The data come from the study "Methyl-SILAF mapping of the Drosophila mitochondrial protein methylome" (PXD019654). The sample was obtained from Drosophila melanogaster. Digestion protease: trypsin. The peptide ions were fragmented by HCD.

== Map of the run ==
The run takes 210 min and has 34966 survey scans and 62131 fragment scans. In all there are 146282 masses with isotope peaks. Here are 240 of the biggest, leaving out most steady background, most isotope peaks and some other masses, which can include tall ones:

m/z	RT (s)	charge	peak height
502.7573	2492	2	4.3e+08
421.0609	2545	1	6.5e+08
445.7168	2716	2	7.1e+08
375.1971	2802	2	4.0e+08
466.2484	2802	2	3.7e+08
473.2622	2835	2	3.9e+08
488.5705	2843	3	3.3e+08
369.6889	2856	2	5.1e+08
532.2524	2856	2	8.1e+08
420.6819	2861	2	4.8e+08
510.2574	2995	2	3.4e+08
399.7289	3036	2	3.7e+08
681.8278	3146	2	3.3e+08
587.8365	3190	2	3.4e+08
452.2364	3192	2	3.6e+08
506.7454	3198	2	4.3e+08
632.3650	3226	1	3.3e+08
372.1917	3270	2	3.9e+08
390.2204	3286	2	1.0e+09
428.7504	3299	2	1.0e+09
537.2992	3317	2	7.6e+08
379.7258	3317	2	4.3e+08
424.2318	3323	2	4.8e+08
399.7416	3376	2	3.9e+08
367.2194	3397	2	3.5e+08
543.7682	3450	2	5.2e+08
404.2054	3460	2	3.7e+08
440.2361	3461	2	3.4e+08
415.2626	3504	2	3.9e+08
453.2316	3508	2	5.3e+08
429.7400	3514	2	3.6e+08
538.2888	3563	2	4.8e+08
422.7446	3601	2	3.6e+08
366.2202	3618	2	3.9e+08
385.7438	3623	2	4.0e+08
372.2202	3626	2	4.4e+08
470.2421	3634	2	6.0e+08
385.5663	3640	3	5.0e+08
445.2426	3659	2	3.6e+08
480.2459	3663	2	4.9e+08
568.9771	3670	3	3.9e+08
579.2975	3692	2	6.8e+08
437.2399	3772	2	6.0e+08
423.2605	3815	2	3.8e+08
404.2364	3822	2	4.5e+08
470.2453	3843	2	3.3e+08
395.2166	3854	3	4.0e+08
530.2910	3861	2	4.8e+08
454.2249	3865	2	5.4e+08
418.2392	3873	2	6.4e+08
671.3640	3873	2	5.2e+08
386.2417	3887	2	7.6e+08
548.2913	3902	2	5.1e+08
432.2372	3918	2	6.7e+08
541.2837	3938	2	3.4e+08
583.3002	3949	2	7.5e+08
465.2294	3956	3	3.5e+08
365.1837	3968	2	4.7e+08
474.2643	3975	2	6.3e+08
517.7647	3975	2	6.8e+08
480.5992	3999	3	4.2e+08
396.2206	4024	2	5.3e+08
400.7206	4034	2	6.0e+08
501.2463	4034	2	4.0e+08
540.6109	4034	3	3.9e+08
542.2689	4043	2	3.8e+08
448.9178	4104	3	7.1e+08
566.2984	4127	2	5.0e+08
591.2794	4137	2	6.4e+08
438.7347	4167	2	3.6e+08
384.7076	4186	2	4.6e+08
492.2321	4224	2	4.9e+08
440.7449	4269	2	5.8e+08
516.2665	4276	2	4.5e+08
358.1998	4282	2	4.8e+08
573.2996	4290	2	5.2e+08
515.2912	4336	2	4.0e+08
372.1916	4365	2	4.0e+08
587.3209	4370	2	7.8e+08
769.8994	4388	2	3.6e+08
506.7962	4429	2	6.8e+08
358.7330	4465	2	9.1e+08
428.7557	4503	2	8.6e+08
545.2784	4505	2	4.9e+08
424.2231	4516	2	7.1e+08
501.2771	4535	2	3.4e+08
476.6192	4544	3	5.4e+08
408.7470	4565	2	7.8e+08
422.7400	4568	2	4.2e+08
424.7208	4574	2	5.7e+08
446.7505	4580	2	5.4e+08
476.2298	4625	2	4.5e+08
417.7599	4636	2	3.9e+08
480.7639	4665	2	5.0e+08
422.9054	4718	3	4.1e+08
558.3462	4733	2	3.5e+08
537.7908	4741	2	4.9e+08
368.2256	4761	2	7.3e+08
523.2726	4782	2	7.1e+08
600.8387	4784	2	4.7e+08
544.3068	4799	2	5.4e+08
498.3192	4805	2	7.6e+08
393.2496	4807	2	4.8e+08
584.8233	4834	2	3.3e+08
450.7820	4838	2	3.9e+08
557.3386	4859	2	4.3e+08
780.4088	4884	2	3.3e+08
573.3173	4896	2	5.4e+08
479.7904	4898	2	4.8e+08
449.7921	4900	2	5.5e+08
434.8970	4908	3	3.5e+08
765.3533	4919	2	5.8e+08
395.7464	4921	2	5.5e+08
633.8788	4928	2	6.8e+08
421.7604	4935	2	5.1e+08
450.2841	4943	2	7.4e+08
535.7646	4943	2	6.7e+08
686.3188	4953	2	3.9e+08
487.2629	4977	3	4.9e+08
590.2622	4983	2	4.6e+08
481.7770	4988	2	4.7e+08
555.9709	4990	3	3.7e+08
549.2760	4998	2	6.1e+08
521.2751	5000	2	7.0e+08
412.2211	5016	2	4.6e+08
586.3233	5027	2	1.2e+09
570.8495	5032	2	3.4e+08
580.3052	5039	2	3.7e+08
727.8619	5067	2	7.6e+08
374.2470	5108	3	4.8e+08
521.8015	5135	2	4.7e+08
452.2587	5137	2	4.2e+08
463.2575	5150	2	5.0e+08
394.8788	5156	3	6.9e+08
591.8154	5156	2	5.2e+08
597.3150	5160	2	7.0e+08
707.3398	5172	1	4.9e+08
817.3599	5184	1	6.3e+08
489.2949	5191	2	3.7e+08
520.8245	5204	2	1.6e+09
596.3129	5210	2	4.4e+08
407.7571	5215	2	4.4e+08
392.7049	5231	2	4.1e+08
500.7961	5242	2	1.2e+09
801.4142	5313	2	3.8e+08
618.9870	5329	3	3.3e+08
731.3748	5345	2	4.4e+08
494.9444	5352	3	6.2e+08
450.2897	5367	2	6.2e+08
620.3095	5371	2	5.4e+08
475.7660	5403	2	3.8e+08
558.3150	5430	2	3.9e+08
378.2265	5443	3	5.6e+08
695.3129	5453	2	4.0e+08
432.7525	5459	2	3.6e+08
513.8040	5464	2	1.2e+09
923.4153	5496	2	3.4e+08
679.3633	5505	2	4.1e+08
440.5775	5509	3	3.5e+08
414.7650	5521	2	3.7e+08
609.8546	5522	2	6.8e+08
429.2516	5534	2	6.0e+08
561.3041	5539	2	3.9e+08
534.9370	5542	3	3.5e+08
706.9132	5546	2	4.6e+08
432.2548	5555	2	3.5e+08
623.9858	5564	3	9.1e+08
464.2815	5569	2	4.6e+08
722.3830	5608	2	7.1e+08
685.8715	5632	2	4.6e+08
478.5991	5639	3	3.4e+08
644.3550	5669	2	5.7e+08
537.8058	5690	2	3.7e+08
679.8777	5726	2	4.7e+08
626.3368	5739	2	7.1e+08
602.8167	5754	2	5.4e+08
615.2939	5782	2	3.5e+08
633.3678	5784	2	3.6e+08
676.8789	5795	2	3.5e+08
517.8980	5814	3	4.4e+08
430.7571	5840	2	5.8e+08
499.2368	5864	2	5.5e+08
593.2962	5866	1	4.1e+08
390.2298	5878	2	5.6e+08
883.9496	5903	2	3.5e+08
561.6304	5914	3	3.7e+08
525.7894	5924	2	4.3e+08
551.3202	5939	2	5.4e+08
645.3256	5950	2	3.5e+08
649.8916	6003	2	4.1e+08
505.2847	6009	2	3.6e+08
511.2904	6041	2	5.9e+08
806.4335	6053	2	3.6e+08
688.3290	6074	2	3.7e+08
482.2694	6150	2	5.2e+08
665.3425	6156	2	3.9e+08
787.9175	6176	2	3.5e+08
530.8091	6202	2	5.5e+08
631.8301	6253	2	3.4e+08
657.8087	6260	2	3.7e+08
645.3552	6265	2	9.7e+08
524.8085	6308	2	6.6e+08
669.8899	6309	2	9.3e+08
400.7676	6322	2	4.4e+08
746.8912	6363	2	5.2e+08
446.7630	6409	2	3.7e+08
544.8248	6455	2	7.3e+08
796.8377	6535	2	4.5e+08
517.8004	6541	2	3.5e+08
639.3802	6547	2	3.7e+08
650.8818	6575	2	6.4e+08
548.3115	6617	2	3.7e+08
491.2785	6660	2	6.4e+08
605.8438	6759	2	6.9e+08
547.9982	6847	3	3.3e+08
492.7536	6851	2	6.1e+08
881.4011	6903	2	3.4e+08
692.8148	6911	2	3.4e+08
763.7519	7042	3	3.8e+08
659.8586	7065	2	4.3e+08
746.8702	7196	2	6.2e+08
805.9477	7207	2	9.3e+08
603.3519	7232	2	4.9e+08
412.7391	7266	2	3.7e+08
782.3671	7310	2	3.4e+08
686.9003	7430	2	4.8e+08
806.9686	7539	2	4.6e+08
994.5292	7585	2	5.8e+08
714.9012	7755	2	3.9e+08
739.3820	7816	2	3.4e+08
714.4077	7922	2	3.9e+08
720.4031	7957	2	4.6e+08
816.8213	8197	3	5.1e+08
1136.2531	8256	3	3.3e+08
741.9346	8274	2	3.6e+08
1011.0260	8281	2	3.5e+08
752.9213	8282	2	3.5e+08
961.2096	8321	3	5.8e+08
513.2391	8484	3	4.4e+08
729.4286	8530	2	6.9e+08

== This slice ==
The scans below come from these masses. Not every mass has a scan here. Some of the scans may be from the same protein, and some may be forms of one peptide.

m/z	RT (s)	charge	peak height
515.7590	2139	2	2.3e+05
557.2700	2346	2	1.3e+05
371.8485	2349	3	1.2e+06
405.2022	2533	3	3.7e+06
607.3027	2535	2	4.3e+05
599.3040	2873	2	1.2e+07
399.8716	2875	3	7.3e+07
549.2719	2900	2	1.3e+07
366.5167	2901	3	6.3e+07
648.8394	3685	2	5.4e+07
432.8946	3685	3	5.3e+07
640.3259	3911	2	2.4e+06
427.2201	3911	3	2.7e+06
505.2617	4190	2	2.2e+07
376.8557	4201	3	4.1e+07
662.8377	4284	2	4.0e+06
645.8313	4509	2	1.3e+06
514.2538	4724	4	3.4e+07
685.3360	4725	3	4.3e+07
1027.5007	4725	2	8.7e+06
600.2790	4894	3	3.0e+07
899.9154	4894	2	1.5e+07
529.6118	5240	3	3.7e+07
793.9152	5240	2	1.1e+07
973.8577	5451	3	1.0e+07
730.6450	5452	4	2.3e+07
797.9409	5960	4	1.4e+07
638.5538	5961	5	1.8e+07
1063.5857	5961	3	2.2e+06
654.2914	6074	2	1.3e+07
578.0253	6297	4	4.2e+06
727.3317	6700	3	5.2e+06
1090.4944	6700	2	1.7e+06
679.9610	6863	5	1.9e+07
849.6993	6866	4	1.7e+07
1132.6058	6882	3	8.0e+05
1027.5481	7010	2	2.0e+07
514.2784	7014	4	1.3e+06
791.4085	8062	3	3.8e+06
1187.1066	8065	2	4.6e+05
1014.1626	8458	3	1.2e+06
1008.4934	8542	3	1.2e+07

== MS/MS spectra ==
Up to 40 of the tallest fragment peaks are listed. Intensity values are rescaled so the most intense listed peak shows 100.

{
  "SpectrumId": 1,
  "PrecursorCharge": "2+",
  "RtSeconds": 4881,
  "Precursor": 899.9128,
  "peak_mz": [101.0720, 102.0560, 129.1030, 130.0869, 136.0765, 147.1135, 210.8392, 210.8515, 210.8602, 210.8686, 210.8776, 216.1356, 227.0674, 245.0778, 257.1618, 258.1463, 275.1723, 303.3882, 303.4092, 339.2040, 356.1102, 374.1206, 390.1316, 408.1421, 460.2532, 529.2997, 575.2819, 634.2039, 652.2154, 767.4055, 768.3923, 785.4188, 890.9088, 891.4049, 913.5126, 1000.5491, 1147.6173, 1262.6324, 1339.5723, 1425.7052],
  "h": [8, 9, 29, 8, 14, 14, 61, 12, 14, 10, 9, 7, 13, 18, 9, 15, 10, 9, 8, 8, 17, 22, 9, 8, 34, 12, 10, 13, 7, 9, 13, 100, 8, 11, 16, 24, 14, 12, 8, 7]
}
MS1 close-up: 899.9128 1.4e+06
Candidate: EDEYDFSKPLDGQQK, probability 99%
What each peak is: 101.07: Q immonium; 102.06: a1; 129.10: y1-H2O; 130.09: y1-NH3; 136.08: Y immonium; 147.11: y1; 216.14: internal SK; 227.07: b2-H2O; 245.08: b2; 257.16: y2-H2O; 258.15: y2-NH3; 275.17: y2; 356.11: b3-H2O; 374.12: b3; 390.13: internal DEY-H2O; 408.14: internal DEY; 460.25: y4; 575.28: y5; 634.20: b5-H2O; 652.22: b5; 767.41: y7-H2O; 768.39: y7-NH3; 785.42: y7; 890.91: prec-H2O++; 891.40: prec-NH3++; 913.51: y8; 1000.55: y9; 1147.62: y10; 1262.63: y11; 1339.57: b11; 1425.71: y12

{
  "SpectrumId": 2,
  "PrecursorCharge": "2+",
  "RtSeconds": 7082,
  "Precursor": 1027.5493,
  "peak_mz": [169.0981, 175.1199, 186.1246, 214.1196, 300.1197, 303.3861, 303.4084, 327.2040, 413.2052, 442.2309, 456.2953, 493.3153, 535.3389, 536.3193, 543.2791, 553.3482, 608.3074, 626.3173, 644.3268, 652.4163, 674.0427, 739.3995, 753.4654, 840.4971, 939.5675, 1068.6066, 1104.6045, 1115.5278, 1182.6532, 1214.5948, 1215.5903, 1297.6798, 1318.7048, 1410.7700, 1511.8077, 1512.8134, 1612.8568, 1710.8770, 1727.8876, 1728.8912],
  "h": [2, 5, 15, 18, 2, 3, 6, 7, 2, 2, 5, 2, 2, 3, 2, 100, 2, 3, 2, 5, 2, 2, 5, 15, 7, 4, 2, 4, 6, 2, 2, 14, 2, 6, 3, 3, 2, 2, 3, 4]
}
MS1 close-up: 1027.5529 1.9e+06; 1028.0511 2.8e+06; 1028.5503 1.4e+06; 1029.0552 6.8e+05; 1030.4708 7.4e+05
Candidate: NVIDTTLDNEVSTVPPAIR, probability 99%
What each peak is: 169.10: internal PA; 175.12: y1; 186.12: a2; 214.12: b2; 327.20: b3; 442.23: b4; 456.30: y4; 536.32: y5-NH3; 543.28: b5; 553.35: y5; 626.32: b6-H2O; 644.33: b6; 652.42: y6; 739.40: b7-H2O; 753.47: y7; 840.50: y8; 939.57: y9; 1068.61: y10; 1115.53: b10; 1182.65: y11; 1214.59: b11; 1215.59: b11 isotope; 1297.68: y12; 1410.77: y13; 1511.81: y14; 1512.81: y14 isotope; 1612.86: y15; 1727.89: y16; 1728.89: y16 isotope

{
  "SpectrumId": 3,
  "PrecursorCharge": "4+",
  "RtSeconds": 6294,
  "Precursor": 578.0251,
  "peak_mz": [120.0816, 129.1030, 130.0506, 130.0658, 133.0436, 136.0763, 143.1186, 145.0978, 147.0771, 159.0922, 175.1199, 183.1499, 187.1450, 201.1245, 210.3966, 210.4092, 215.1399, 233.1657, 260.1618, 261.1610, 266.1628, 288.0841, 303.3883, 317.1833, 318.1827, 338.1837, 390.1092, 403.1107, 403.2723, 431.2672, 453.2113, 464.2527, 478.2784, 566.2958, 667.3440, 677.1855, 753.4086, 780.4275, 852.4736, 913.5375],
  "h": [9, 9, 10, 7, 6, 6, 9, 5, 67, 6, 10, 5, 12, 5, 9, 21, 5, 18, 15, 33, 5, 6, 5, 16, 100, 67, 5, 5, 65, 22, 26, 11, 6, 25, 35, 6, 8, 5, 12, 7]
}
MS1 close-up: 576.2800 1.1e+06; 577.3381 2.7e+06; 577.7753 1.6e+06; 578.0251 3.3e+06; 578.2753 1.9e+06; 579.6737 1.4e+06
Candidate: KHTLSWVC(cam)NDN(deam)GDITLDYR as its M+1 isotope, probability 75% or KHTLSWVC(cam)N(deam)DNGDITLDYR as its M+1 isotope, probability 15%
What each peak is (best match): 133.04: C(cam) immonium; 136.08: Y immonium; 159.09: W immonium; 175.12: y1; 266.16: b2; 288.08: internal DN(deam)G; 338.18: y2; 390.11: internal C(cam)ND; 403.11: internal DN(deam)GD; 453.21: y3; 566.30: y4; 667.34: y5; 753.41: b6; 780.43: y6; 852.47: b7

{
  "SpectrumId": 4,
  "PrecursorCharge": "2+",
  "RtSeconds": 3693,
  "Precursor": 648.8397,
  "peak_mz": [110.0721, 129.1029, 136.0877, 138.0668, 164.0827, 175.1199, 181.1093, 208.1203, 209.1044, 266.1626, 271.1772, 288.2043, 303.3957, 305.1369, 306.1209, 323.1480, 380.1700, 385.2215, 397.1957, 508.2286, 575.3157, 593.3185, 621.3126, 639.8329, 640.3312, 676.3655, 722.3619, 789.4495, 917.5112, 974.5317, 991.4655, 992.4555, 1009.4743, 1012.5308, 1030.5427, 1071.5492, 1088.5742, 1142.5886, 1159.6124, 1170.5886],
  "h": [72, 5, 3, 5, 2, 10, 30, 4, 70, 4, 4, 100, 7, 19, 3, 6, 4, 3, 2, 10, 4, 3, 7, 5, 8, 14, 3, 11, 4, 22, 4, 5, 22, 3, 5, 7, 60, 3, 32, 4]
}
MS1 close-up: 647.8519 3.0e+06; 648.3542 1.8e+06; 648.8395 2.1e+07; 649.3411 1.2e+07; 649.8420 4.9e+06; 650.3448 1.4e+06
Candidate: HANGQITTADLR, probability 99%
What each peak is: 110.07: H immonium; 175.12: y1; 181.11: a2; 209.10: b2; 271.18: y2-NH3; 288.20: y2; 305.14: b3-H2O; 306.12: b3-NH3; 323.15: b3; 380.17: b4; 385.22: y3-H2O; 508.23: b5; 575.32: y5; 593.32: a6; 621.31: b6; 639.83: prec-H2O++; 640.33: prec-NH3++; 676.37: y6; 722.36: b7; 789.45: y7; 917.51: y8; 974.53: y9; 991.47: b10-H2O; 992.46: b10-NH3; 1009.47: b10; 1071.55: y10-NH3; 1088.57: y10; 1142.59: y11-NH3; 1159.61: y11

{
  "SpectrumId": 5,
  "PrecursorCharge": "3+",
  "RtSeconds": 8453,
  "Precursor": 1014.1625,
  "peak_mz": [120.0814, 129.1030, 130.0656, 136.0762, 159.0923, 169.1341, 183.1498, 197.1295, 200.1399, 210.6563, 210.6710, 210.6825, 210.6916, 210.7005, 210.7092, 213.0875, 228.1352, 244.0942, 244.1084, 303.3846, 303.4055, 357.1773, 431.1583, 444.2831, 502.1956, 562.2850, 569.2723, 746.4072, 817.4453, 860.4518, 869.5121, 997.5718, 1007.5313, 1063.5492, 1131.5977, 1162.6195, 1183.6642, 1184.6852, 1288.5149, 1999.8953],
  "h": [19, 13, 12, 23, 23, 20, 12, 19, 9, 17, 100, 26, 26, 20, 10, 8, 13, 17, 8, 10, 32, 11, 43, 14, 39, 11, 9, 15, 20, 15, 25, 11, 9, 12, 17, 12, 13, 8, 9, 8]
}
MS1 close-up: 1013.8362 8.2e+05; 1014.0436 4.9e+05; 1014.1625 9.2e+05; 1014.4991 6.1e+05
Candidate: DYFM(ox)STHFWGPVANWGIPVAALADTQK as its M+2 isotope, probability 45% or DYFMSTHFW(ox)GPVANWGIPVAALADTQK as its M+2 isotope, probability 10%
Same sequence; the site is what is uncertain.
What each peak is (best match): 120.08: F immonium; 129.10: y1-H2O; 136.08: Y immonium; 159.09: W immonium; 562.29: y5; 746.41: y7; 817.45: y8; 1183.66: y12; 1288.51: b10

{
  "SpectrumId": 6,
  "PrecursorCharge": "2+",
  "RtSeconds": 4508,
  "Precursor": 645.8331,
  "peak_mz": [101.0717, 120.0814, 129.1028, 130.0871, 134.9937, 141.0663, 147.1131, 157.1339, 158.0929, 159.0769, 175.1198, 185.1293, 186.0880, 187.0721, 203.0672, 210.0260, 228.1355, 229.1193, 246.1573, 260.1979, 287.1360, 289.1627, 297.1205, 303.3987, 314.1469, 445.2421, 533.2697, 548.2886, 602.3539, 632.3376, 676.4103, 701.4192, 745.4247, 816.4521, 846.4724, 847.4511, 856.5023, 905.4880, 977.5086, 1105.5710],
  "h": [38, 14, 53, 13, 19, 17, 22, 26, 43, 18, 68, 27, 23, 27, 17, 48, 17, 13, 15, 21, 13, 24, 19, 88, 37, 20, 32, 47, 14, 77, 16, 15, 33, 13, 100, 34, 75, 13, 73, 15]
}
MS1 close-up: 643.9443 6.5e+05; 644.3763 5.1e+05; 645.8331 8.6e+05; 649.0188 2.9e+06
Candidate: NAQMTIVSAEAR, probability 99%
What each peak is: 101.07: Q immonium; 141.07: internal SA-H2O; 158.09: a2; 159.08: internal SA; 175.12: y1; 186.09: b2; 246.16: y2; 297.12: b3-NH3; 314.15: b3; 533.27: y5; 632.34: y6; 745.42: y7; 846.47: y8; 977.51: y9; 1105.57: y10

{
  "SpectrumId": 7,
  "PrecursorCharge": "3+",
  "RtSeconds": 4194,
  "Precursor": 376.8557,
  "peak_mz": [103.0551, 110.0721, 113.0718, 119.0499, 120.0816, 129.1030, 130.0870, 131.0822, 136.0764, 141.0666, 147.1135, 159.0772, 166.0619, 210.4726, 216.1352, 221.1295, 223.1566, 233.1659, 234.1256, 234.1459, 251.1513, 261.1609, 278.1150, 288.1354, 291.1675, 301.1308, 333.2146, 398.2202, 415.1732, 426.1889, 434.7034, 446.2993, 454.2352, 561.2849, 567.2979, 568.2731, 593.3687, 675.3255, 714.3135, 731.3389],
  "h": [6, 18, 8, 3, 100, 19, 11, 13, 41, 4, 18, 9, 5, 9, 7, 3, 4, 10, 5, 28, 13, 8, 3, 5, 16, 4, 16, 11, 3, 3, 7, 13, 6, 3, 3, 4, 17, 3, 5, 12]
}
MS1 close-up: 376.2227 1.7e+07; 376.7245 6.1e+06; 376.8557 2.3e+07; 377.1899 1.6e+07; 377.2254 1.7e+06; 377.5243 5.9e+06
Candidate: FLHYNYGSK, probability 99%
What each peak is: 110.07: H immonium; 120.08: F immonium; 129.10: y1-H2O; 130.09: y1-NH3; 136.08: Y immonium; 147.11: y1; 216.14: y2-H2O; 223.16: internal LH-CO; 233.17: a2; 234.15: y2; 251.15: internal LH; 261.16: b2; 278.12: internal YN; 291.17: y3; 301.13: internal HY; 398.22: b3; 415.17: internal HYN; 426.19: y7-NH3++; 434.70: y7++; 454.24: y4; 561.28: b4; 568.27: y5; 675.33: b5; 714.31: y6-NH3; 731.34: y6

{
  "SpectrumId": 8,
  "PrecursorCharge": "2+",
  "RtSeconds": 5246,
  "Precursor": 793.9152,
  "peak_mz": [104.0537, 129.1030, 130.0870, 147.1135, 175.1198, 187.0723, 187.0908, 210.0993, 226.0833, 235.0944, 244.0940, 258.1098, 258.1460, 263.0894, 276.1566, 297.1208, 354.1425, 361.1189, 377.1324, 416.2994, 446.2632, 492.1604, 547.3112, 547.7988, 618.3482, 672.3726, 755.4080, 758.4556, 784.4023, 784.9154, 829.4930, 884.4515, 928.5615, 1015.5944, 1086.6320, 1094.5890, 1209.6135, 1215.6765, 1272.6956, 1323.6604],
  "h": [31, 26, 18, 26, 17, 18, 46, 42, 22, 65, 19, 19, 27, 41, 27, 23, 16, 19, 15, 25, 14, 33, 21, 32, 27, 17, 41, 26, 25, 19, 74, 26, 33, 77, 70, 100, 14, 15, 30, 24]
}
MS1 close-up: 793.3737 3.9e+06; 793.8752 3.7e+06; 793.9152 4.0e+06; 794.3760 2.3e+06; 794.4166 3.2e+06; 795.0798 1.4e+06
Candidate: ENAGEASVANLDKLR, probability 99%
What each peak is: 175.12: y1; 226.08: b2-H2O; 244.09: b2; 258.11: internal AGE; 258.15: internal ASV; 297.12: b3-H2O; 354.14: b4-H2O; 416.30: y3; 672.37: y13++; 758.46: y6; 784.92: prec-H2O++; 829.49: y7; 928.56: y8; 1015.59: y9; 1086.63: y10; 1215.68: y11; 1272.70: y12
Apparently also in the isolation window: MMNDPLEHATGIEK, 2+, precursor 793.38. Ions: 147.11: y1; 263.09: b2; 276.16: y2; 377.13: b3; 446.26: y4; 492.16: b4; 547.31: y5; 618.35: y6; 755.41: y7; 884.45: y8; 1094.59: y10; 1209.61: y11; 1323.66: y12

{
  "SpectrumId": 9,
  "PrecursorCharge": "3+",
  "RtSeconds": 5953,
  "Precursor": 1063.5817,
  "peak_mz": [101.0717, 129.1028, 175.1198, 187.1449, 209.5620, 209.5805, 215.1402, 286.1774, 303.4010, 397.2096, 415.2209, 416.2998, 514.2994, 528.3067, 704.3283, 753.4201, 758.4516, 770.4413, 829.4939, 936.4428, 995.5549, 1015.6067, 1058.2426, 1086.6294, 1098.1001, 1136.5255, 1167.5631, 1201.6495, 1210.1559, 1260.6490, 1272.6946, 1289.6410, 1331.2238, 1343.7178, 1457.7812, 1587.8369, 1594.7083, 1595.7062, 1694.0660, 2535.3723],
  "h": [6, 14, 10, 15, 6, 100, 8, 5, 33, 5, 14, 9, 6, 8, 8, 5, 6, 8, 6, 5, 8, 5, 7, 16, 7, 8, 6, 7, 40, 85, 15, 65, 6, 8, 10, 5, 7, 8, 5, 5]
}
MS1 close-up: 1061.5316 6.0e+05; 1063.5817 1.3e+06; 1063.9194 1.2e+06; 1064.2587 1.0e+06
Compared with scan 8, this peptide measures about 1601.91 Da heavier. The peaks in common include scan 8's y1, y3, y6, y7, y10 and y12.
Candidate: TIAELNKPGAPAPTLKENAGEASVANLDKLR, probability 99%
What each peak is: 175.12: y1; 187.14: a2; 215.14: b2; 286.18: b3; 397.21: b4-H2O; 415.22: b4; 416.30: y3; 514.30: y4-NH3; 528.31: b5; 753.42: b7-NH3; 758.45: y6; 770.44: b7; 829.49: y7; 995.55: b10; 1086.63: y10; 1201.65: y24-NH3++; 1210.16: y24++; 1272.69: y12; 1331.22: y26++; 1457.78: y14

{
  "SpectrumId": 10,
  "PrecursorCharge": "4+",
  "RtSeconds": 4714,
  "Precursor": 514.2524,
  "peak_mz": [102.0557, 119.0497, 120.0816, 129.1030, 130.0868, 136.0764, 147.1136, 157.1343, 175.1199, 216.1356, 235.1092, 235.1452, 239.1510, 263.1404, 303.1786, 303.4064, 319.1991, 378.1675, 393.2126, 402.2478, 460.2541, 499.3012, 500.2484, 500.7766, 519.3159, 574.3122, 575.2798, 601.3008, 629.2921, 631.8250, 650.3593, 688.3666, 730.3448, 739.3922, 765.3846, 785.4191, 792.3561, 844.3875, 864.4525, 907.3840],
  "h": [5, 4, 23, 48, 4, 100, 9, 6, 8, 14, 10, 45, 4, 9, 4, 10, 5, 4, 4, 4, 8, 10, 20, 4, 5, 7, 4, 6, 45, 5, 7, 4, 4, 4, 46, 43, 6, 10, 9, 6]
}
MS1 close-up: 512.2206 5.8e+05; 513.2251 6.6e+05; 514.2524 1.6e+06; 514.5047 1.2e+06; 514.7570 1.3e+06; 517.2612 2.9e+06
Relative to scan 1, this peptide measures about 255.17 Da heavier. The peaks in common include scan 1's y1, y4, y5 and y7. Shifted by that mass: that scan's b2 to 500.25 (b4 here), b3 to 629.29 (b5 here), b5 to 907.38 (b7 here).
Candidate: VREDEYDFSKPLDGQQK, probability 99%
What each peak is: 102.06: E immonium; 120.08: F immonium; 129.10: y1-H2O; 130.09: y1-NH3; 136.08: Y immonium; 147.11: y1; 216.14: internal SK; 235.11: internal FS; 239.15: b2-NH3; 393.21: y7++; 460.25: y4; 500.25: b4; 500.78: y9++; 574.31: y10++; 575.28: y5; 601.30: a5; 629.29: b5; 631.83: y11++; 688.37: y6; 785.42: y7; 792.36: b6; 907.38: b7
Apparently also in the isolation window: YVDMSIATK, 2+, precursor 514.26. Ions: 263.14: b2; 319.20: y3; 378.17: b3; 519.32: y5; 650.36: y6; 765.38: y7; 864.45: y8

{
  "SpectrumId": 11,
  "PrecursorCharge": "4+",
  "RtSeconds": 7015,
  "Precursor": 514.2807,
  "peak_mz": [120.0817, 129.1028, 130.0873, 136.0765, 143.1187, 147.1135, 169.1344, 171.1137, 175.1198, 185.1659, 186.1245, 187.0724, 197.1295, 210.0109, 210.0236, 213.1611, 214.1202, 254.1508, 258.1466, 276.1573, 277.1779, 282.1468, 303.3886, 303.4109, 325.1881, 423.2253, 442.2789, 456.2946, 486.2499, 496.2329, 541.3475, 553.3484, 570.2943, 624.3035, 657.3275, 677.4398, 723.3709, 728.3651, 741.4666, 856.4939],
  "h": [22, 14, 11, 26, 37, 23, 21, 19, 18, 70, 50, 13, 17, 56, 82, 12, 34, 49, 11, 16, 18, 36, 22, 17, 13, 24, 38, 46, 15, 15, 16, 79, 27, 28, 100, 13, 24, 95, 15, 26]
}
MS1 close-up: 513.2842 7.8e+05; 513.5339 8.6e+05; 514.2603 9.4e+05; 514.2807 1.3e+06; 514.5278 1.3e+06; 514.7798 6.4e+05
Same neutral mass as scan 2, in a different charge state. Recurring here: that scan's b2, y1, y4 and y5.
Candidate: NVIDTTLDNEVSTVPPAIR, probability 60%
What each peak is: 175.12: y1; 186.12: a2; 214.12: b2; 277.18: y5++; 456.29: y4; 553.35: y5
Apparently also in the isolation window: EGIASFFEK, 2+, precursor 514.26. Ions: 147.11: y1; 187.07: b2; 276.16: y2; 423.23: y3; 570.29: y4; 657.33: y5; 728.37: y6

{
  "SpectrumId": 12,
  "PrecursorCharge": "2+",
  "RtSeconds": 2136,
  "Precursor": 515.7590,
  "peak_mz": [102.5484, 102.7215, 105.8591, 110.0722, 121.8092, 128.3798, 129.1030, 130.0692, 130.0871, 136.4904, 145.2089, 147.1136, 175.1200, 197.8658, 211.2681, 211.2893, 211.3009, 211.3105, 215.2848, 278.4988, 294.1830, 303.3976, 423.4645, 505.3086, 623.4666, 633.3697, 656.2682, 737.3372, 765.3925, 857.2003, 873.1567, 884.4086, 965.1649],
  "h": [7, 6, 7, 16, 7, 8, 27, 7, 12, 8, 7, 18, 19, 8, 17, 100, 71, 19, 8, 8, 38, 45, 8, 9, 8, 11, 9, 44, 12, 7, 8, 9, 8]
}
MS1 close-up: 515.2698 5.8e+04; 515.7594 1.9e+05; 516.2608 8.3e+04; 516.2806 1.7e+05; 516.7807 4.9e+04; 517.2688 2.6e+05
Candidate: GAHAREDFK, probability 70%
What each peak is: 110.07: H immonium; 129.10: y1-H2O; 130.09: y1-NH3; 147.11: y1; 294.18: y2; 737.34: b7; 765.39: y6; 884.41: b8

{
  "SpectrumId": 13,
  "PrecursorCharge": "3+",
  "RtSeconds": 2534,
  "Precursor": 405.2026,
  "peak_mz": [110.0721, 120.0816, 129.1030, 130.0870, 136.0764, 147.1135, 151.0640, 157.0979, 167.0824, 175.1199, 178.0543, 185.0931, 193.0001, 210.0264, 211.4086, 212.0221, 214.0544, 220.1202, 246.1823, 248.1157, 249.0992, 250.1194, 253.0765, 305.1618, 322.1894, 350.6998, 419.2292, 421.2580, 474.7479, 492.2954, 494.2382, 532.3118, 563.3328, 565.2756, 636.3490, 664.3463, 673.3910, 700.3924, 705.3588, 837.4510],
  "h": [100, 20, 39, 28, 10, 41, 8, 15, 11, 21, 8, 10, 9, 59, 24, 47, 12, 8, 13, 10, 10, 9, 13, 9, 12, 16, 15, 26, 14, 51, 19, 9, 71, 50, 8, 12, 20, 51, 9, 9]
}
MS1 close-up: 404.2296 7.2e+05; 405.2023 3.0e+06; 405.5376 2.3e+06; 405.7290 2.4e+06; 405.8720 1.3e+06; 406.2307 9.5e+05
Candidate: TM(ox)QHHAAVFR, probability 99%
What each peak is: 110.07: H immonium; 120.08: F immonium; 175.12: y1; 185.09: b2-CH4SO; 305.16: y2-NH3; 322.19: y2; 350.70: y6++; 419.23: y7++; 421.26: y3; 474.75: y8-NH3++; 492.30: y4; 563.33: y5; 700.39: y6; 837.45: y7
Apparently also in the isolation window: HGDLAAVK, 2+, precursor 405.73. Ions: 147.11: y1; 246.18: y2; 494.24: b5; 565.28: b6; 664.35: b7; 673.39: y7

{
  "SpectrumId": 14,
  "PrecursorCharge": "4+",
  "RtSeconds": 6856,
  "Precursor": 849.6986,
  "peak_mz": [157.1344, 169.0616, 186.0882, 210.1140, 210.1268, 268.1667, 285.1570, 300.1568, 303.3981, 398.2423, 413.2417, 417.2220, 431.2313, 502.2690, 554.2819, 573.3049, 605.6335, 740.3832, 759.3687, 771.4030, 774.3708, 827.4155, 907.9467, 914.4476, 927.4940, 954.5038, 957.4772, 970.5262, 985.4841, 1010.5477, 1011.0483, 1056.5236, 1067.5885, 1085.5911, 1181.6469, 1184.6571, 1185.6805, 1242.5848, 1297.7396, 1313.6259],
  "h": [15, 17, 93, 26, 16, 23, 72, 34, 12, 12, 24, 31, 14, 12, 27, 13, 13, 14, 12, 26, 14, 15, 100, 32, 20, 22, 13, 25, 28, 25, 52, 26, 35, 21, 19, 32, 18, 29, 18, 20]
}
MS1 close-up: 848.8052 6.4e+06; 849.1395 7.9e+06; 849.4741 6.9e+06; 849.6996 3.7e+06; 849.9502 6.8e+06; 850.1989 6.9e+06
Candidate: GQVITIDKDGKDVIVPGLYAAGEAASSSVHGANR, probability 90%
What each peak is: 169.06: b2-NH3; 186.09: b2; 268.17: internal PGL; 285.16: b3; 398.24: b4; 417.22: y4; 431.23: internal PGLY; 502.27: internal PGLYA; 554.28: y5; 573.30: internal PGLYAA; 605.63: y19+++; 740.38: y7; 774.37: y16++; 827.42: y8; 907.95: y19++; 914.45: y9; 957.48: y20++; 970.53: b9; 985.48: y10; 1056.52: y11; 1242.58: y13; 1313.63: y14

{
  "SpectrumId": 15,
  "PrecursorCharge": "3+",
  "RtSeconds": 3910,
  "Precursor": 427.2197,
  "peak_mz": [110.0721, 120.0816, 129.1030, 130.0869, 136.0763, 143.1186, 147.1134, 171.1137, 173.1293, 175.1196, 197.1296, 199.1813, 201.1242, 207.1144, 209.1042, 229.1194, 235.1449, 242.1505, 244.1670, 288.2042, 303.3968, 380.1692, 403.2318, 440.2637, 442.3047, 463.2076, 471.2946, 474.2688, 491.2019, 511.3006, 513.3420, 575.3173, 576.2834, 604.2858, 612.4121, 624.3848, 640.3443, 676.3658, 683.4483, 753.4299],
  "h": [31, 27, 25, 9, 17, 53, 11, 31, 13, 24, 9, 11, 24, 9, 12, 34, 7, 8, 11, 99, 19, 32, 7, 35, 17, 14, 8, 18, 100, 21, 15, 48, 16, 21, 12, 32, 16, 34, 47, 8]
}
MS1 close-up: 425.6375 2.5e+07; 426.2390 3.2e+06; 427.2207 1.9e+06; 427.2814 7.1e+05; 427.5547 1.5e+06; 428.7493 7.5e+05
Candidate: HANGQ(-nh3)ITTADLR, probability 45% or HAN(-nh3)GQITTADLR, probability 30%
Same sequence; the site is what is uncertain.
What each peak is (best match): 110.07: H immonium; 175.12: y1; 201.12: internal DL-CO; 209.10: b2; 229.12: internal DL; 288.20: y2; 380.17: b4; 403.23: y3; 463.21: a5; 474.27: y4; 491.20: b5; 575.32: y5; 604.29: b6; 676.37: y6

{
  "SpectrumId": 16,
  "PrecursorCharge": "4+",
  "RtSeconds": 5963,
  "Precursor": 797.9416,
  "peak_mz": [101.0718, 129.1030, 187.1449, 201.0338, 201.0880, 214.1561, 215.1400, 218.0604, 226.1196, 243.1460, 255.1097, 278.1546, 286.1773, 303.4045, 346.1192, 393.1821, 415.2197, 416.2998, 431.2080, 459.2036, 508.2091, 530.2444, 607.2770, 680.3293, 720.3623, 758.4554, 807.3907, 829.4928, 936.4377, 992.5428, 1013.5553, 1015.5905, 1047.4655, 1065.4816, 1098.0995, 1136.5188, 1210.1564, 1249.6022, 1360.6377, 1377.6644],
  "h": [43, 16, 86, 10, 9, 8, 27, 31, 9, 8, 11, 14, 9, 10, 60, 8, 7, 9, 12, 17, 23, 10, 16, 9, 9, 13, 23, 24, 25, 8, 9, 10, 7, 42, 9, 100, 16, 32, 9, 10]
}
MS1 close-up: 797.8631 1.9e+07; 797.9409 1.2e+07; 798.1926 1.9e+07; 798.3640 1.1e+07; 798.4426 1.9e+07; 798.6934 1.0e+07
The same neutral mass as scan 9, at another charge and at about the same time. Shared peaks include scan 9's b2, b3, b4, y3, y6, y7 and y24++.
Candidate: TIAELNKPGAPAPTLKENAGEASVANLDKLR, probability 90%
What each peak is: 187.14: a2; 215.14: b2; 226.12: internal PGA; 286.18: b3; 415.22: b4; 416.30: y3; 758.46: y6; 829.49: y7; 1013.56: y19++; 1015.59: y9; 1210.16: y24++

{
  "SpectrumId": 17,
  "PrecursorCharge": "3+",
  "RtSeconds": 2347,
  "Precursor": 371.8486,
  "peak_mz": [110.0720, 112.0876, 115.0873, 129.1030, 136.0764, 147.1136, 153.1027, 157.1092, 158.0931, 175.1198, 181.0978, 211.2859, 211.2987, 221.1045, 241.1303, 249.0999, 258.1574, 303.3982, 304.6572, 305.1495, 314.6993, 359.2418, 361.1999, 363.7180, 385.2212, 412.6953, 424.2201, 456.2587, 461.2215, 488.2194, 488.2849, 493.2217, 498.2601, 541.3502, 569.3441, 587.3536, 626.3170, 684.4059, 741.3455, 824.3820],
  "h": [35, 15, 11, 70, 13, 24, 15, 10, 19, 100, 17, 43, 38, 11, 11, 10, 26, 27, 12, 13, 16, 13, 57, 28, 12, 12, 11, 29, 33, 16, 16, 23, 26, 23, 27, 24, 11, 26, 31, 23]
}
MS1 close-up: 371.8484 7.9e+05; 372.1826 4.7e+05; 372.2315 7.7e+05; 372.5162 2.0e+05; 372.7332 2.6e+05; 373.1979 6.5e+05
Candidate: KPM(ox)DQHWR, probability 99%
What each peak is: 110.07: H immonium; 112.09: R-NH3 immonium; 157.11: y1-H2O; 158.09: y1-NH3; 175.12: y1; 305.15: y4-NH3++; 361.20: y2; 424.22: b4-CH4SO; 461.22: y7-CH4SO++; 488.22: b4; 493.22: y7++; 498.26: y3; 626.32: y4; 741.35: y5; 824.38: y6-CH4SO

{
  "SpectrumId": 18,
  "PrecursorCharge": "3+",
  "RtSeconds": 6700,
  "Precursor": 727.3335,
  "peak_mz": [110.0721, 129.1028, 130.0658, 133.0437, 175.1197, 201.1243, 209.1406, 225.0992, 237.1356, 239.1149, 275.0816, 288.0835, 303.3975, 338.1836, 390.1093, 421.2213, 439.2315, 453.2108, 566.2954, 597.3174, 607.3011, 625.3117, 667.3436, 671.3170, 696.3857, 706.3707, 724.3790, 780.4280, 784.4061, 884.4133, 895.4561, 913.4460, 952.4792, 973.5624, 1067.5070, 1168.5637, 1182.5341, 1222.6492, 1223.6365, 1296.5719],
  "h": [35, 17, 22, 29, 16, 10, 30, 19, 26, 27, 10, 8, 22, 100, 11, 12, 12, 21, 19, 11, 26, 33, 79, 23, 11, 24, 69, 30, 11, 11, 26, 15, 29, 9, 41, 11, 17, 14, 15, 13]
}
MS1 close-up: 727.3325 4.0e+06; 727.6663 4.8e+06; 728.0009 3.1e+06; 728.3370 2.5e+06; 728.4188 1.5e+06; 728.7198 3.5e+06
Candidate: HTLSWVC(cam)NDN(deam)GDITLDYR, probability 99%
What each peak is: 110.07: H immonium; 133.04: C(cam) immonium; 175.12: y1; 201.12: internal LS; 239.11: b2; 275.08: internal C(cam)N; 288.08: internal DN(deam)G; 338.18: y2; 390.11: internal C(cam)ND; 421.22: b4-H2O; 439.23: b4; 453.21: y3; 566.30: y4; 597.32: a5; 607.30: b5-H2O; 625.31: b5; 667.34: y5; 696.39: a6; 706.37: b6-H2O; 724.38: b6; 780.43: y6; 884.41: b7; 895.46: y7; 952.48: y8; 1067.51: y9; 1182.53: y10; 1296.57: y11

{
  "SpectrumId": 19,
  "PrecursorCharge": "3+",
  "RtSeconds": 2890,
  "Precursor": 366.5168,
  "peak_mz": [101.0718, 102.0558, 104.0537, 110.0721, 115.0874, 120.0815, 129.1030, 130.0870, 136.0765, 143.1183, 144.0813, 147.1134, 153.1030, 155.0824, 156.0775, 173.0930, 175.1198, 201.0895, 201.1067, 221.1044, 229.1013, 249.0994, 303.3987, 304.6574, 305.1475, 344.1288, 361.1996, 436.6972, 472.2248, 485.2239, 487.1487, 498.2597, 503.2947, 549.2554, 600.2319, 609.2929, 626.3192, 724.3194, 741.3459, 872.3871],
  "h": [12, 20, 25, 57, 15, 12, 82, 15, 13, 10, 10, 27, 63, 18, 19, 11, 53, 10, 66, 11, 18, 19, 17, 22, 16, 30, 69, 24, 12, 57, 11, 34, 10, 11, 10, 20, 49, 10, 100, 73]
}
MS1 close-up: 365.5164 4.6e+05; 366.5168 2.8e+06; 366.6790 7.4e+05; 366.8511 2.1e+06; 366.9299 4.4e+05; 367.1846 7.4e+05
Compared with scan 17, this peptide measures about 16.00 Da lighter. Shared peaks include that scan's y1, y2, y3, y4 and y5. Moved by the same mass, divided by the ion's charge: scan 17's b4 to 472.22, y7++ to 485.22.
Candidate: KPMDQHWR, probability 99%
What each peak is: 101.07: Q immonium; 104.05: M immonium; 110.07: H immonium; 175.12: y1; 201.11: internal PM-CO; 229.10: internal PM; 305.15: y4-NH3++; 344.13: internal PMD; 361.20: y2; 436.70: y6++; 472.22: b4; 485.22: y7++; 498.26: y3; 609.29: y4-NH3; 626.32: y4; 724.32: y5-NH3; 741.35: y5; 872.39: y6

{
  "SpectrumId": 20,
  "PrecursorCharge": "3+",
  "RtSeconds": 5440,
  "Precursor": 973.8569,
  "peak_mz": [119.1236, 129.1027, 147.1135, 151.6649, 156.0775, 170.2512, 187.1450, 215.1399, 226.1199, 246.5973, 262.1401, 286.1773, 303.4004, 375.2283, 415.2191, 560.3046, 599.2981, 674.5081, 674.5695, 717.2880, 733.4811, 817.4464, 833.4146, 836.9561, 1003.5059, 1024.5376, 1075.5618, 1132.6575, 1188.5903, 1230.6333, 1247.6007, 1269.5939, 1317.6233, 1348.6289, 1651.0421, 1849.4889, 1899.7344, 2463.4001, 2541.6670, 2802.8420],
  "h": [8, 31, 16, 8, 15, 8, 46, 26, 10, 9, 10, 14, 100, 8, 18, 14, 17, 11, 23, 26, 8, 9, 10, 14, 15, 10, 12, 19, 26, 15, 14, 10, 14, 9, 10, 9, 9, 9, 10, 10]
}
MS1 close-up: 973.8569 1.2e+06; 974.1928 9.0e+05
Against scan 9, this peptide measures about 269.17 Da lighter. The peaks in common include scan 9's b2, b3 and b4. Shifted by that mass, divided by the ion's charge: scan 9's y10 to 817.45 (y8 here), y12 to 1003.51 (y10 here), y14 to 1188.59 (y12 here), y24++ to 1075.56 (y22++ here).
Candidate: TIAELNKPGAPAPTLKENAGEASVANLDK, probability 90%
What each peak is: 129.10: y1-H2O; 147.11: y1; 187.15: a2; 215.14: b2; 226.12: internal PGA; 262.14: y2; 286.18: b3; 375.23: y3; 415.22: b4; 560.30: y5; 817.45: y8; 1003.51: y10; 1075.56: y22++; 1188.59: y12; 1317.62: y13

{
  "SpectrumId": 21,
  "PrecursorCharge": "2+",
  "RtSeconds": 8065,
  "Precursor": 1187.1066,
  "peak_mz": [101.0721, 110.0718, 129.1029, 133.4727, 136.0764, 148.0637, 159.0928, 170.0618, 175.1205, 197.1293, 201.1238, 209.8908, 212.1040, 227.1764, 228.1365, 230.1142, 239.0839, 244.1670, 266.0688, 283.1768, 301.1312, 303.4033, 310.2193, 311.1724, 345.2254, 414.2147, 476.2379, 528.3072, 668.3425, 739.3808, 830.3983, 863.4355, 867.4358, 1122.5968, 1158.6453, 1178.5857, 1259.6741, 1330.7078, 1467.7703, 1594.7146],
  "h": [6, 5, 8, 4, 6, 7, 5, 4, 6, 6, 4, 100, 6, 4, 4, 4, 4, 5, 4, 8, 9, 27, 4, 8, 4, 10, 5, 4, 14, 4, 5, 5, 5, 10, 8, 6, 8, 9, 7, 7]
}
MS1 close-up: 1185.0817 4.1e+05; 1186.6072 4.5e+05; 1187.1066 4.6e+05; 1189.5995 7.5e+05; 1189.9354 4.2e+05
Candidate: NWLLFAC(cam)HATNATAQSIQGLR as its M+1 isotope, probability 90%
What each peak is: 101.07: Q immonium; 110.07: H immonium; 159.09: W immonium; 175.12: y1; 301.13: b2; 345.23: y3; 414.21: b3; 1259.67: y12; 1330.71: y13; 1467.77: y14

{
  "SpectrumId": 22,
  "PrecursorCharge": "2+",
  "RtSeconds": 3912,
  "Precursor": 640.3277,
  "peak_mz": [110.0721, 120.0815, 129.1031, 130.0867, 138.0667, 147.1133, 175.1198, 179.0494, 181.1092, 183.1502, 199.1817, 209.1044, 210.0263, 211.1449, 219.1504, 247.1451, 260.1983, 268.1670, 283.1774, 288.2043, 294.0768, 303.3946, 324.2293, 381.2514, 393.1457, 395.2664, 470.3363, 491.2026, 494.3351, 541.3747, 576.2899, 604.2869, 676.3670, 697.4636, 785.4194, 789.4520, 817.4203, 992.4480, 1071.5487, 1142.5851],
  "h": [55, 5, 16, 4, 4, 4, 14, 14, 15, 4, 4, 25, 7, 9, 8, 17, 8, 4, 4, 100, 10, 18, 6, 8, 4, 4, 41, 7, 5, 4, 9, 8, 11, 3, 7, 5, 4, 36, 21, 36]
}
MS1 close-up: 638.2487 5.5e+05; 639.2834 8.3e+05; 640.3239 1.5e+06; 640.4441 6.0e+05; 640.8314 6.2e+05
Against scan 4, the neutral mass is about 17.02 Da lighter. Shared peaks include that scan's b2, y1, y2, y6 and y7. Shifted by that mass: that scan's b5 to 491.20, b6 to 604.29, b10 to 992.45, y10 to 1071.55, y11 to 1142.59.
Candidate: HAN(-nh3)GQITTADLR, probability 65% or HANGQ(-nh3)ITTADLR, probability 10%
Same sequence; the site is what is uncertain.
What each peak is (best match): 110.07: H immonium; 175.12: y1; 181.11: a2; 209.10: b2; 288.20: y2; 491.20: b5; 576.29: a6; 604.29: b6; 676.37: y6; 789.45: y7; 992.45: b10; 1071.55: y10; 1142.59: y11

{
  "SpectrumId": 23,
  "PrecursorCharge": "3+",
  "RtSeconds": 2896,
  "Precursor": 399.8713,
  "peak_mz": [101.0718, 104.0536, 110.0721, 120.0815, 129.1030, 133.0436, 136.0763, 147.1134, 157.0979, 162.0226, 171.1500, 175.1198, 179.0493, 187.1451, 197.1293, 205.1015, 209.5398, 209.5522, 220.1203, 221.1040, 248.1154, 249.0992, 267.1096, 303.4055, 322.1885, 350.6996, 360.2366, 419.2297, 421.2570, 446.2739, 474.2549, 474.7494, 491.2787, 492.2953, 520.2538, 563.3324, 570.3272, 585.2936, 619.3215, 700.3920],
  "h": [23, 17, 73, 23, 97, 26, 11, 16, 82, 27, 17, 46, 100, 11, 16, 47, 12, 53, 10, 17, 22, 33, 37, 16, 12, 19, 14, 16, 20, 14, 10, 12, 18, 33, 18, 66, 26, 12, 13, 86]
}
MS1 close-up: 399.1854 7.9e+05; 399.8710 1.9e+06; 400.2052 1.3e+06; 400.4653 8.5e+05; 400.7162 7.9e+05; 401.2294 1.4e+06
Compared with scan 13, the neutral mass is about 15.99 Da lighter. Recurring here: scan 13's y1, y2, y3, y4, y5, y6, y6++ and y7++.
Candidate: TMQHHAAVFR, probability 99%
What each peak is: 101.07: Q immonium; 104.05: M immonium; 110.07: H immonium; 120.08: F immonium; 175.12: y1; 205.10: a2; 322.19: y2; 350.70: y6++; 419.23: y7++; 421.26: y3; 474.75: y8-NH3++; 492.30: y4; 563.33: y5; 700.39: y6

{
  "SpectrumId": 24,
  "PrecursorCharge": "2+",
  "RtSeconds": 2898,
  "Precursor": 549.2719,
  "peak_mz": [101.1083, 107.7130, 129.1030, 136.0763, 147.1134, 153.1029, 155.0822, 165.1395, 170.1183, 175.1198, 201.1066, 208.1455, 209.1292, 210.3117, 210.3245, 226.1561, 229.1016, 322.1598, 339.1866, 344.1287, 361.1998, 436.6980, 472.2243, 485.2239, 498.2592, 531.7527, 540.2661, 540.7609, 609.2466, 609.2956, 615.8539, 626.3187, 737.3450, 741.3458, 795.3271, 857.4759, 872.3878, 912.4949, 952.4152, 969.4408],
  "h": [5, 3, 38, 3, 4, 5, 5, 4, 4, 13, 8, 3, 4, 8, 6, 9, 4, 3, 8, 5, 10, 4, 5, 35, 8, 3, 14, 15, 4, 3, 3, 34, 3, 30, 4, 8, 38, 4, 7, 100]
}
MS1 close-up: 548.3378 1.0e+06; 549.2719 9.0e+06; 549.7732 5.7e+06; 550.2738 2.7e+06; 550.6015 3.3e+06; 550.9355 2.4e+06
Same neutral mass as scan 19, at another charge and at about the same time. Recurring here: scan 19's y1, y2, y3, y4, y5, y6, y6++ and y7++.
Candidate: KPMDQHWR, probability 99%
What each peak is: 101.11: a1; 175.12: y1; 201.11: internal PM-CO; 208.15: b2-H2O; 209.13: b2-NH3; 226.16: b2; 229.10: internal PM; 339.19: b3-H2O; 344.13: internal PMD; 361.20: y2; 436.70: y6++; 472.22: b4; 485.22: y7++; 498.26: y3; 540.27: prec-H2O++; 540.76: prec-NH3++; 609.25: internal PMDQH; 609.30: y4-NH3; 626.32: y4; 737.35: b6; 741.35: y5; 795.33: internal PMDQHW; 872.39: y6; 952.42: y7-NH3; 969.44: y7

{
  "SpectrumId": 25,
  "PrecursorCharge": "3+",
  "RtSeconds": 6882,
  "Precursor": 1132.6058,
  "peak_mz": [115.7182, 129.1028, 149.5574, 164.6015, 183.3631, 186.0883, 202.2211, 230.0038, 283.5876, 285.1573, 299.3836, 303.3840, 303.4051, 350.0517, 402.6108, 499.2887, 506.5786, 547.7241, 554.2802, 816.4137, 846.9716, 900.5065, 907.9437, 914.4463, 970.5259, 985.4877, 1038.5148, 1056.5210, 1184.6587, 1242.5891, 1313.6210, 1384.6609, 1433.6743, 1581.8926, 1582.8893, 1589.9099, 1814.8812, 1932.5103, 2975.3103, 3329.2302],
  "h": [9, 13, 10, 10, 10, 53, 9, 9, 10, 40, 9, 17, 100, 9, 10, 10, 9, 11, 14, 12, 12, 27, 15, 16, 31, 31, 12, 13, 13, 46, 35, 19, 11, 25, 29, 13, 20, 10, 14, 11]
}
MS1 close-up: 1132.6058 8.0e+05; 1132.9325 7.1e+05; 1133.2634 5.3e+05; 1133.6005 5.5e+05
The same neutral mass as scan 14, in a different charge state and at about the same time. Recurring here: that scan's b9, y5, y9, y10, y11, y13, y14 and y19++.
Candidate: GQVITIDKDGKDVIVPGLYAAGEAASSSVHGANR, probability 90%
What each peak is: 186.09: b2; 285.16: b3; 499.29: b5; 554.28: y5; 907.94: y19++; 914.45: y9; 970.53: b9; 985.49: y10; 1038.51: y11-H2O; 1056.52: y11; 1242.59: y13; 1313.62: y14; 1384.66: y15; 1581.89: b15; 1582.89: b15 isotope; 1814.88: y19

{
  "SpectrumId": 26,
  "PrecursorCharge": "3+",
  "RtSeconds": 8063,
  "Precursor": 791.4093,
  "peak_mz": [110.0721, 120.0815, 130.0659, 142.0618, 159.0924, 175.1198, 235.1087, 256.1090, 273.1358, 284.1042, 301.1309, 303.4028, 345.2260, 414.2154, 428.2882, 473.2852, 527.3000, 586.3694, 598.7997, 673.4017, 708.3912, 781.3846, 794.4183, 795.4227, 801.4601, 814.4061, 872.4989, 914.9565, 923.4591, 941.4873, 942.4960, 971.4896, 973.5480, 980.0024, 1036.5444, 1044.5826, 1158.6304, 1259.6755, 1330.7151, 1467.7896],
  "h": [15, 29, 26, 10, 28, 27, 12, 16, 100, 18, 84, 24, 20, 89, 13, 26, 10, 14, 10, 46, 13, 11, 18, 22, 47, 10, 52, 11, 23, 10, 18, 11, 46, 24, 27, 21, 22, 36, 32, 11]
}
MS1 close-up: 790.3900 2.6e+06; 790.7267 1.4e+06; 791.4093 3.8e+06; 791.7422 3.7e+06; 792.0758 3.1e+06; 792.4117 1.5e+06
Candidate: NWLLFAC(cam)HATNATAQSIQGLR, probability 99%
What each peak is: 110.07: H immonium; 120.08: F immonium; 159.09: W immonium; 175.12: y1; 273.14: a2; 284.10: b2-NH3; 301.13: b2; 345.23: y3; 414.22: b3; 473.29: y4; 527.30: b4; 586.37: y5; 673.40: y6; 801.46: y7; 814.41: y15++; 872.50: y8; 923.46: y17++; 971.49: y18-NH3++; 973.55: y9; 980.00: y18++; 1036.54: y19++; 1044.58: y10; 1158.63: y11; 1259.68: y12; 1330.72: y13

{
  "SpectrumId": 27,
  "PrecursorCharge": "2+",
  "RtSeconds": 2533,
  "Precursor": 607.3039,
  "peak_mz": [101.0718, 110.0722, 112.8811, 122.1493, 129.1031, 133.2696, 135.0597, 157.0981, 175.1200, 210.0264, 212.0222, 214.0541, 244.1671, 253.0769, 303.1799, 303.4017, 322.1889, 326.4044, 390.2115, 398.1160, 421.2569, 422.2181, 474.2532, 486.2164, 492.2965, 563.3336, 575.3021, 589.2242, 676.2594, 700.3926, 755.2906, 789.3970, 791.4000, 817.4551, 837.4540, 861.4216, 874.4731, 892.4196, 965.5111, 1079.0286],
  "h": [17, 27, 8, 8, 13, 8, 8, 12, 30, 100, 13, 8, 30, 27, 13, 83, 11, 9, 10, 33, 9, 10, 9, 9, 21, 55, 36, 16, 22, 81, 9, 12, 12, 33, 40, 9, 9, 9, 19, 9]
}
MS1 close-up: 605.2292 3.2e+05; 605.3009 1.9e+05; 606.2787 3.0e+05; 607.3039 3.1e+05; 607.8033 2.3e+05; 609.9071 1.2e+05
Same neutral mass as scan 13, in a different charge state and at about the same time. The peaks in common include that scan's y1, y2, y3, y4, y5, y6 and y7.
Candidate: TM(ox)QHHAAVFR, probability 99%
What each peak is: 101.07: Q immonium; 110.07: H immonium; 175.12: y1; 322.19: y2; 421.26: y3; 492.30: y4; 563.33: y5; 575.30: prec-CH4SO++; 700.39: y6; 837.45: y7; 892.42: b8; 965.51: y8

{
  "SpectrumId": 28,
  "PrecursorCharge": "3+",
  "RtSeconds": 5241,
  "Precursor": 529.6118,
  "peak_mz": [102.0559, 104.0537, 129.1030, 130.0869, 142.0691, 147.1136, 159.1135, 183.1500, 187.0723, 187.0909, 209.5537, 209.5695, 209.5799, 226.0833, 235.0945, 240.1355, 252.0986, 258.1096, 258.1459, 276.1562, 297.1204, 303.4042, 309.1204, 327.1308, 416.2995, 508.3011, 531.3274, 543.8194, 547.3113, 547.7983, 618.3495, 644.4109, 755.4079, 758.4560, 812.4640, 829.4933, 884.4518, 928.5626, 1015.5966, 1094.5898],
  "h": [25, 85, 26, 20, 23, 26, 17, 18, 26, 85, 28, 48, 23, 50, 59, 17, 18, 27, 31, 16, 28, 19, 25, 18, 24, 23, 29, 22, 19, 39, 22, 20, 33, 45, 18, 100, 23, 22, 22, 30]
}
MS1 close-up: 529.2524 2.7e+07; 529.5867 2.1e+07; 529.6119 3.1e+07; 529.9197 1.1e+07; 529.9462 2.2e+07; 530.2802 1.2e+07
The same neutral mass as scan 8, at another charge and at about the same time. Recurring here: that scan's y3, y6, y7, y8 and y9.
Candidate: ENAGEASVANLDKLR, probability 99%
What each peak is: 102.06: a1; 226.08: b2-H2O; 240.14: internal ASV-H2O; 258.11: internal AGE; 258.15: internal ASV; 297.12: b3-H2O; 416.30: y3; 508.30: y9++; 531.33: y4; 543.82: y10++; 644.41: y5; 758.46: y6; 812.46: y7-NH3; 829.49: y7; 928.56: y8; 1015.60: y9
Apparently also in the isolation window: MMNDPLEHATGIEK, 3+, precursor 529.25. Ions: 147.11: y1; 276.16: y2; 547.31: y5; 618.35: y6; 755.41: y7; 884.45: y8; 1094.59: y10

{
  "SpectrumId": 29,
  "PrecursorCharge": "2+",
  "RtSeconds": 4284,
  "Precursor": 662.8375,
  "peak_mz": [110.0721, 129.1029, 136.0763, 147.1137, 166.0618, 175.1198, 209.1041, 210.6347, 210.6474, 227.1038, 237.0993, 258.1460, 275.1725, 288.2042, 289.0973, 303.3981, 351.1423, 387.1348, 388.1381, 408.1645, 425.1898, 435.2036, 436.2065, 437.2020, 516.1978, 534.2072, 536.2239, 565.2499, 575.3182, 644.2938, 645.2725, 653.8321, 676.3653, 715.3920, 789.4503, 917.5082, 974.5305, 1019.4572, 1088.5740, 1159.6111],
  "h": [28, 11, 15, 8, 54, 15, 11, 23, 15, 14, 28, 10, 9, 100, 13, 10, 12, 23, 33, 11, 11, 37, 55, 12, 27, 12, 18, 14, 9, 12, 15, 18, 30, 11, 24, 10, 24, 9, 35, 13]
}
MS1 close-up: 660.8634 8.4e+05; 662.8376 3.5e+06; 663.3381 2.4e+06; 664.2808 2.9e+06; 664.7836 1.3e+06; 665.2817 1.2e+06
Compared with scan 4, this peptide measures about 28.00 Da heavier. Shared peaks include that scan's y2, y5, y6, y7, y8, y9, y10 and y11. Moved by the same mass: that scan's b2 to 237.10, b3 to 351.14, b4 to 408.16, b5 to 536.22.
Candidate: (fo)-HANGQITTADLR, probability 90%
What each peak is: 110.07: H immonium; 166.06: b1; 175.12: y1; 209.10: a2; 237.10: b2; 288.20: y2; 351.14: b3; 408.16: b4; 536.22: b5; 575.32: y5; 653.83: prec-H2O++; 676.37: y6; 789.45: y7; 917.51: y8; 974.53: y9; 1019.46: b10-H2O; 1088.57: y10; 1159.61: y11

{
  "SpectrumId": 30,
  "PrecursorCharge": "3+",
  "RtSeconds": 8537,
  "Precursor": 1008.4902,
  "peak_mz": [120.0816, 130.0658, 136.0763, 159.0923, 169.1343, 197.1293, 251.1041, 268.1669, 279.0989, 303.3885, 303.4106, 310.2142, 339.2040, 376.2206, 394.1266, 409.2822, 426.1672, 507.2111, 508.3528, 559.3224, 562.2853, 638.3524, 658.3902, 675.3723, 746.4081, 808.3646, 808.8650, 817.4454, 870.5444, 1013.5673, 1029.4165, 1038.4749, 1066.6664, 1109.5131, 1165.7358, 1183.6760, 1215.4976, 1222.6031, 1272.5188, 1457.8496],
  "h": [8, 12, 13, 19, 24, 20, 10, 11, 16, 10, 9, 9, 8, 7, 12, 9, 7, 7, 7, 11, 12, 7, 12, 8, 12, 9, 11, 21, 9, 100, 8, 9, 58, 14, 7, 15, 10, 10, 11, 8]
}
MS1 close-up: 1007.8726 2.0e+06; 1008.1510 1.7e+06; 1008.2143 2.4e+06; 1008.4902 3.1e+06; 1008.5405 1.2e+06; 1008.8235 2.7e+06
Candidate: DYFMSTHFWGPVAN(deam)WGIPVAALADTQK, probability 80% or DYFMSTHFWGPVANWGIPVAALADTQK as its M+1 isotope, probability 10%
Deamidation and a 13C precursor both add about 1 Da.
What each peak is (best match): 120.08: F immonium; 136.08: Y immonium; 159.09: W immonium; 169.13: internal PV-CO; 197.13: internal PV; 251.10: a2; 268.17: internal PVA; 279.10: b2; 310.21: internal IPV; 339.20: internal PVAA; 376.22: y3; 426.17: b3; 562.29: y5; 675.37: y6; 746.41: y7; 817.45: y8; 1013.57: y10; 1029.42: b8; 1183.68: y12; 1215.50: b9; 1272.52: b10

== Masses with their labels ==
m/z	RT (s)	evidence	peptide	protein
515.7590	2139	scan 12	GAHAREDFK (uncertain)	SdhA, if the peptide is right
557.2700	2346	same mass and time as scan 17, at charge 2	KPM(ox)DQHWR	SdhA
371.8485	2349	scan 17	KPM(ox)DQHWR	SdhA
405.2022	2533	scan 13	TM(ox)QHHAAVFR	SdhA
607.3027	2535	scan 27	TM(ox)QHHAAVFR	SdhA
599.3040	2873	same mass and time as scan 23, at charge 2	TMQHHAAVFR	SdhA
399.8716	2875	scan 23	TMQHHAAVFR	SdhA
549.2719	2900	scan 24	KPMDQHWR	SdhA
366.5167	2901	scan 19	KPMDQHWR	SdhA
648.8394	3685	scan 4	HANGQITTADLR	SdhA
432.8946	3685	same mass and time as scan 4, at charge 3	HANGQITTADLR	SdhA
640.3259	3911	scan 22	HAN(-nh3)GQITTADLR (uncertain)	SdhA, if the peptide is right
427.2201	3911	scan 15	HANGQ(-nh3)ITTADLR (only a guess)	SdhA, if the peptide is right
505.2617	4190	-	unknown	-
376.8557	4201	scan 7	FLHYNYGSK	Mpc1
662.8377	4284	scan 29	(fo)-HANGQITTADLR	SdhA
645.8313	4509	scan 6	NAQMTIVSAEAR	SdhA
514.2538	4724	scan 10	VREDEYDFSKPLDGQQK	SdhA
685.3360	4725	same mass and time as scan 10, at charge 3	VREDEYDFSKPLDGQQK	SdhA
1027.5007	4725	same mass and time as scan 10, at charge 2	VREDEYDFSKPLDGQQK	SdhA
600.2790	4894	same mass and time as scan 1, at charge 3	EDEYDFSKPLDGQQK	SdhA
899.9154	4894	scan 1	EDEYDFSKPLDGQQK	SdhA
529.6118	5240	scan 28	ENAGEASVANLDKLR	SdhA
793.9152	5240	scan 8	ENAGEASVANLDKLR	SdhA
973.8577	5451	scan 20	TIAELNKPGAPAPTLKENAGEASVANLDK	SdhA
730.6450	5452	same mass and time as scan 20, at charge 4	TIAELNKPGAPAPTLKENAGEASVANLDK	SdhA
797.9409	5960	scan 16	TIAELNKPGAPAPTLKENAGEASVANLDKLR	SdhA
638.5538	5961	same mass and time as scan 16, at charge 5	TIAELNKPGAPAPTLKENAGEASVANLDKLR	SdhA
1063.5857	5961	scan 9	TIAELNKPGAPAPTLKENAGEASVANLDKLR	SdhA
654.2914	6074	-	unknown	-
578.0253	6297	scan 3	KHTLSWVC(cam)NDN(deam)GDITLDYR as its M+1 isotope (uncertain)	SdhA
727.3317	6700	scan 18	HTLSWVC(cam)NDN(deam)GDITLDYR	SdhA
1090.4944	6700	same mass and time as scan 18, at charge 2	HTLSWVC(cam)NDN(deam)GDITLDYR	SdhA
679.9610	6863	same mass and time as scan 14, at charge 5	GQVITIDKDGKDVIVPGLYAAGEAASSSVHGANR	SdhA
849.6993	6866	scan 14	GQVITIDKDGKDVIVPGLYAAGEAASSSVHGANR	SdhA
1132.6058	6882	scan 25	GQVITIDKDGKDVIVPGLYAAGEAASSSVHGANR	SdhA
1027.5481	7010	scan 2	NVIDTTLDNEVSTVPPAIR	SdhA
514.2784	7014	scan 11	NVIDTTLDNEVSTVPPAIR (uncertain)	SdhA, if the peptide is right
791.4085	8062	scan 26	NWLLFAC(cam)HATNATAQSIQGLR	Mpc1
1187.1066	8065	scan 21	NWLLFAC(cam)HATNATAQSIQGLR as its M+1 isotope	Mpc1
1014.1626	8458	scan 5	DYFM(ox)STHFWGPVANWGIPVAALADTQK as its M+2 isotope (only a guess)	Mpc1, if the peptide is right
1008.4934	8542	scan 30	DYFMSTHFWGPVAN(deam)WGIPVAALADTQK (uncertain)	Mpc1

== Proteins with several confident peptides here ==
- Scans 1, 2, 3, 4, 6, 8, 9, 10, 13, 14, 16, 17, 18, 19, 20, 23, 24, 25, 27, 28 and 29: 13 peptides of Succinate dehydrogenase [ubiquinone] flavoprotein subunit, mitochondrial (SdhA, Q94523). These scans cover residues 416-449, 468-510, 516-525, 572-583 and 597-659 of its 661 residues. Scans 11, 12, 15 and 22 may belong here too.
- Scans 7, 21, 26 and 30: 3 peptides of Mitochondrial pyruvate carrier 1 (Mpc1, Q7KSC4). These scans cover residues 17-43 and 74-103 of its 107 residues. Scan 5 may belong here too.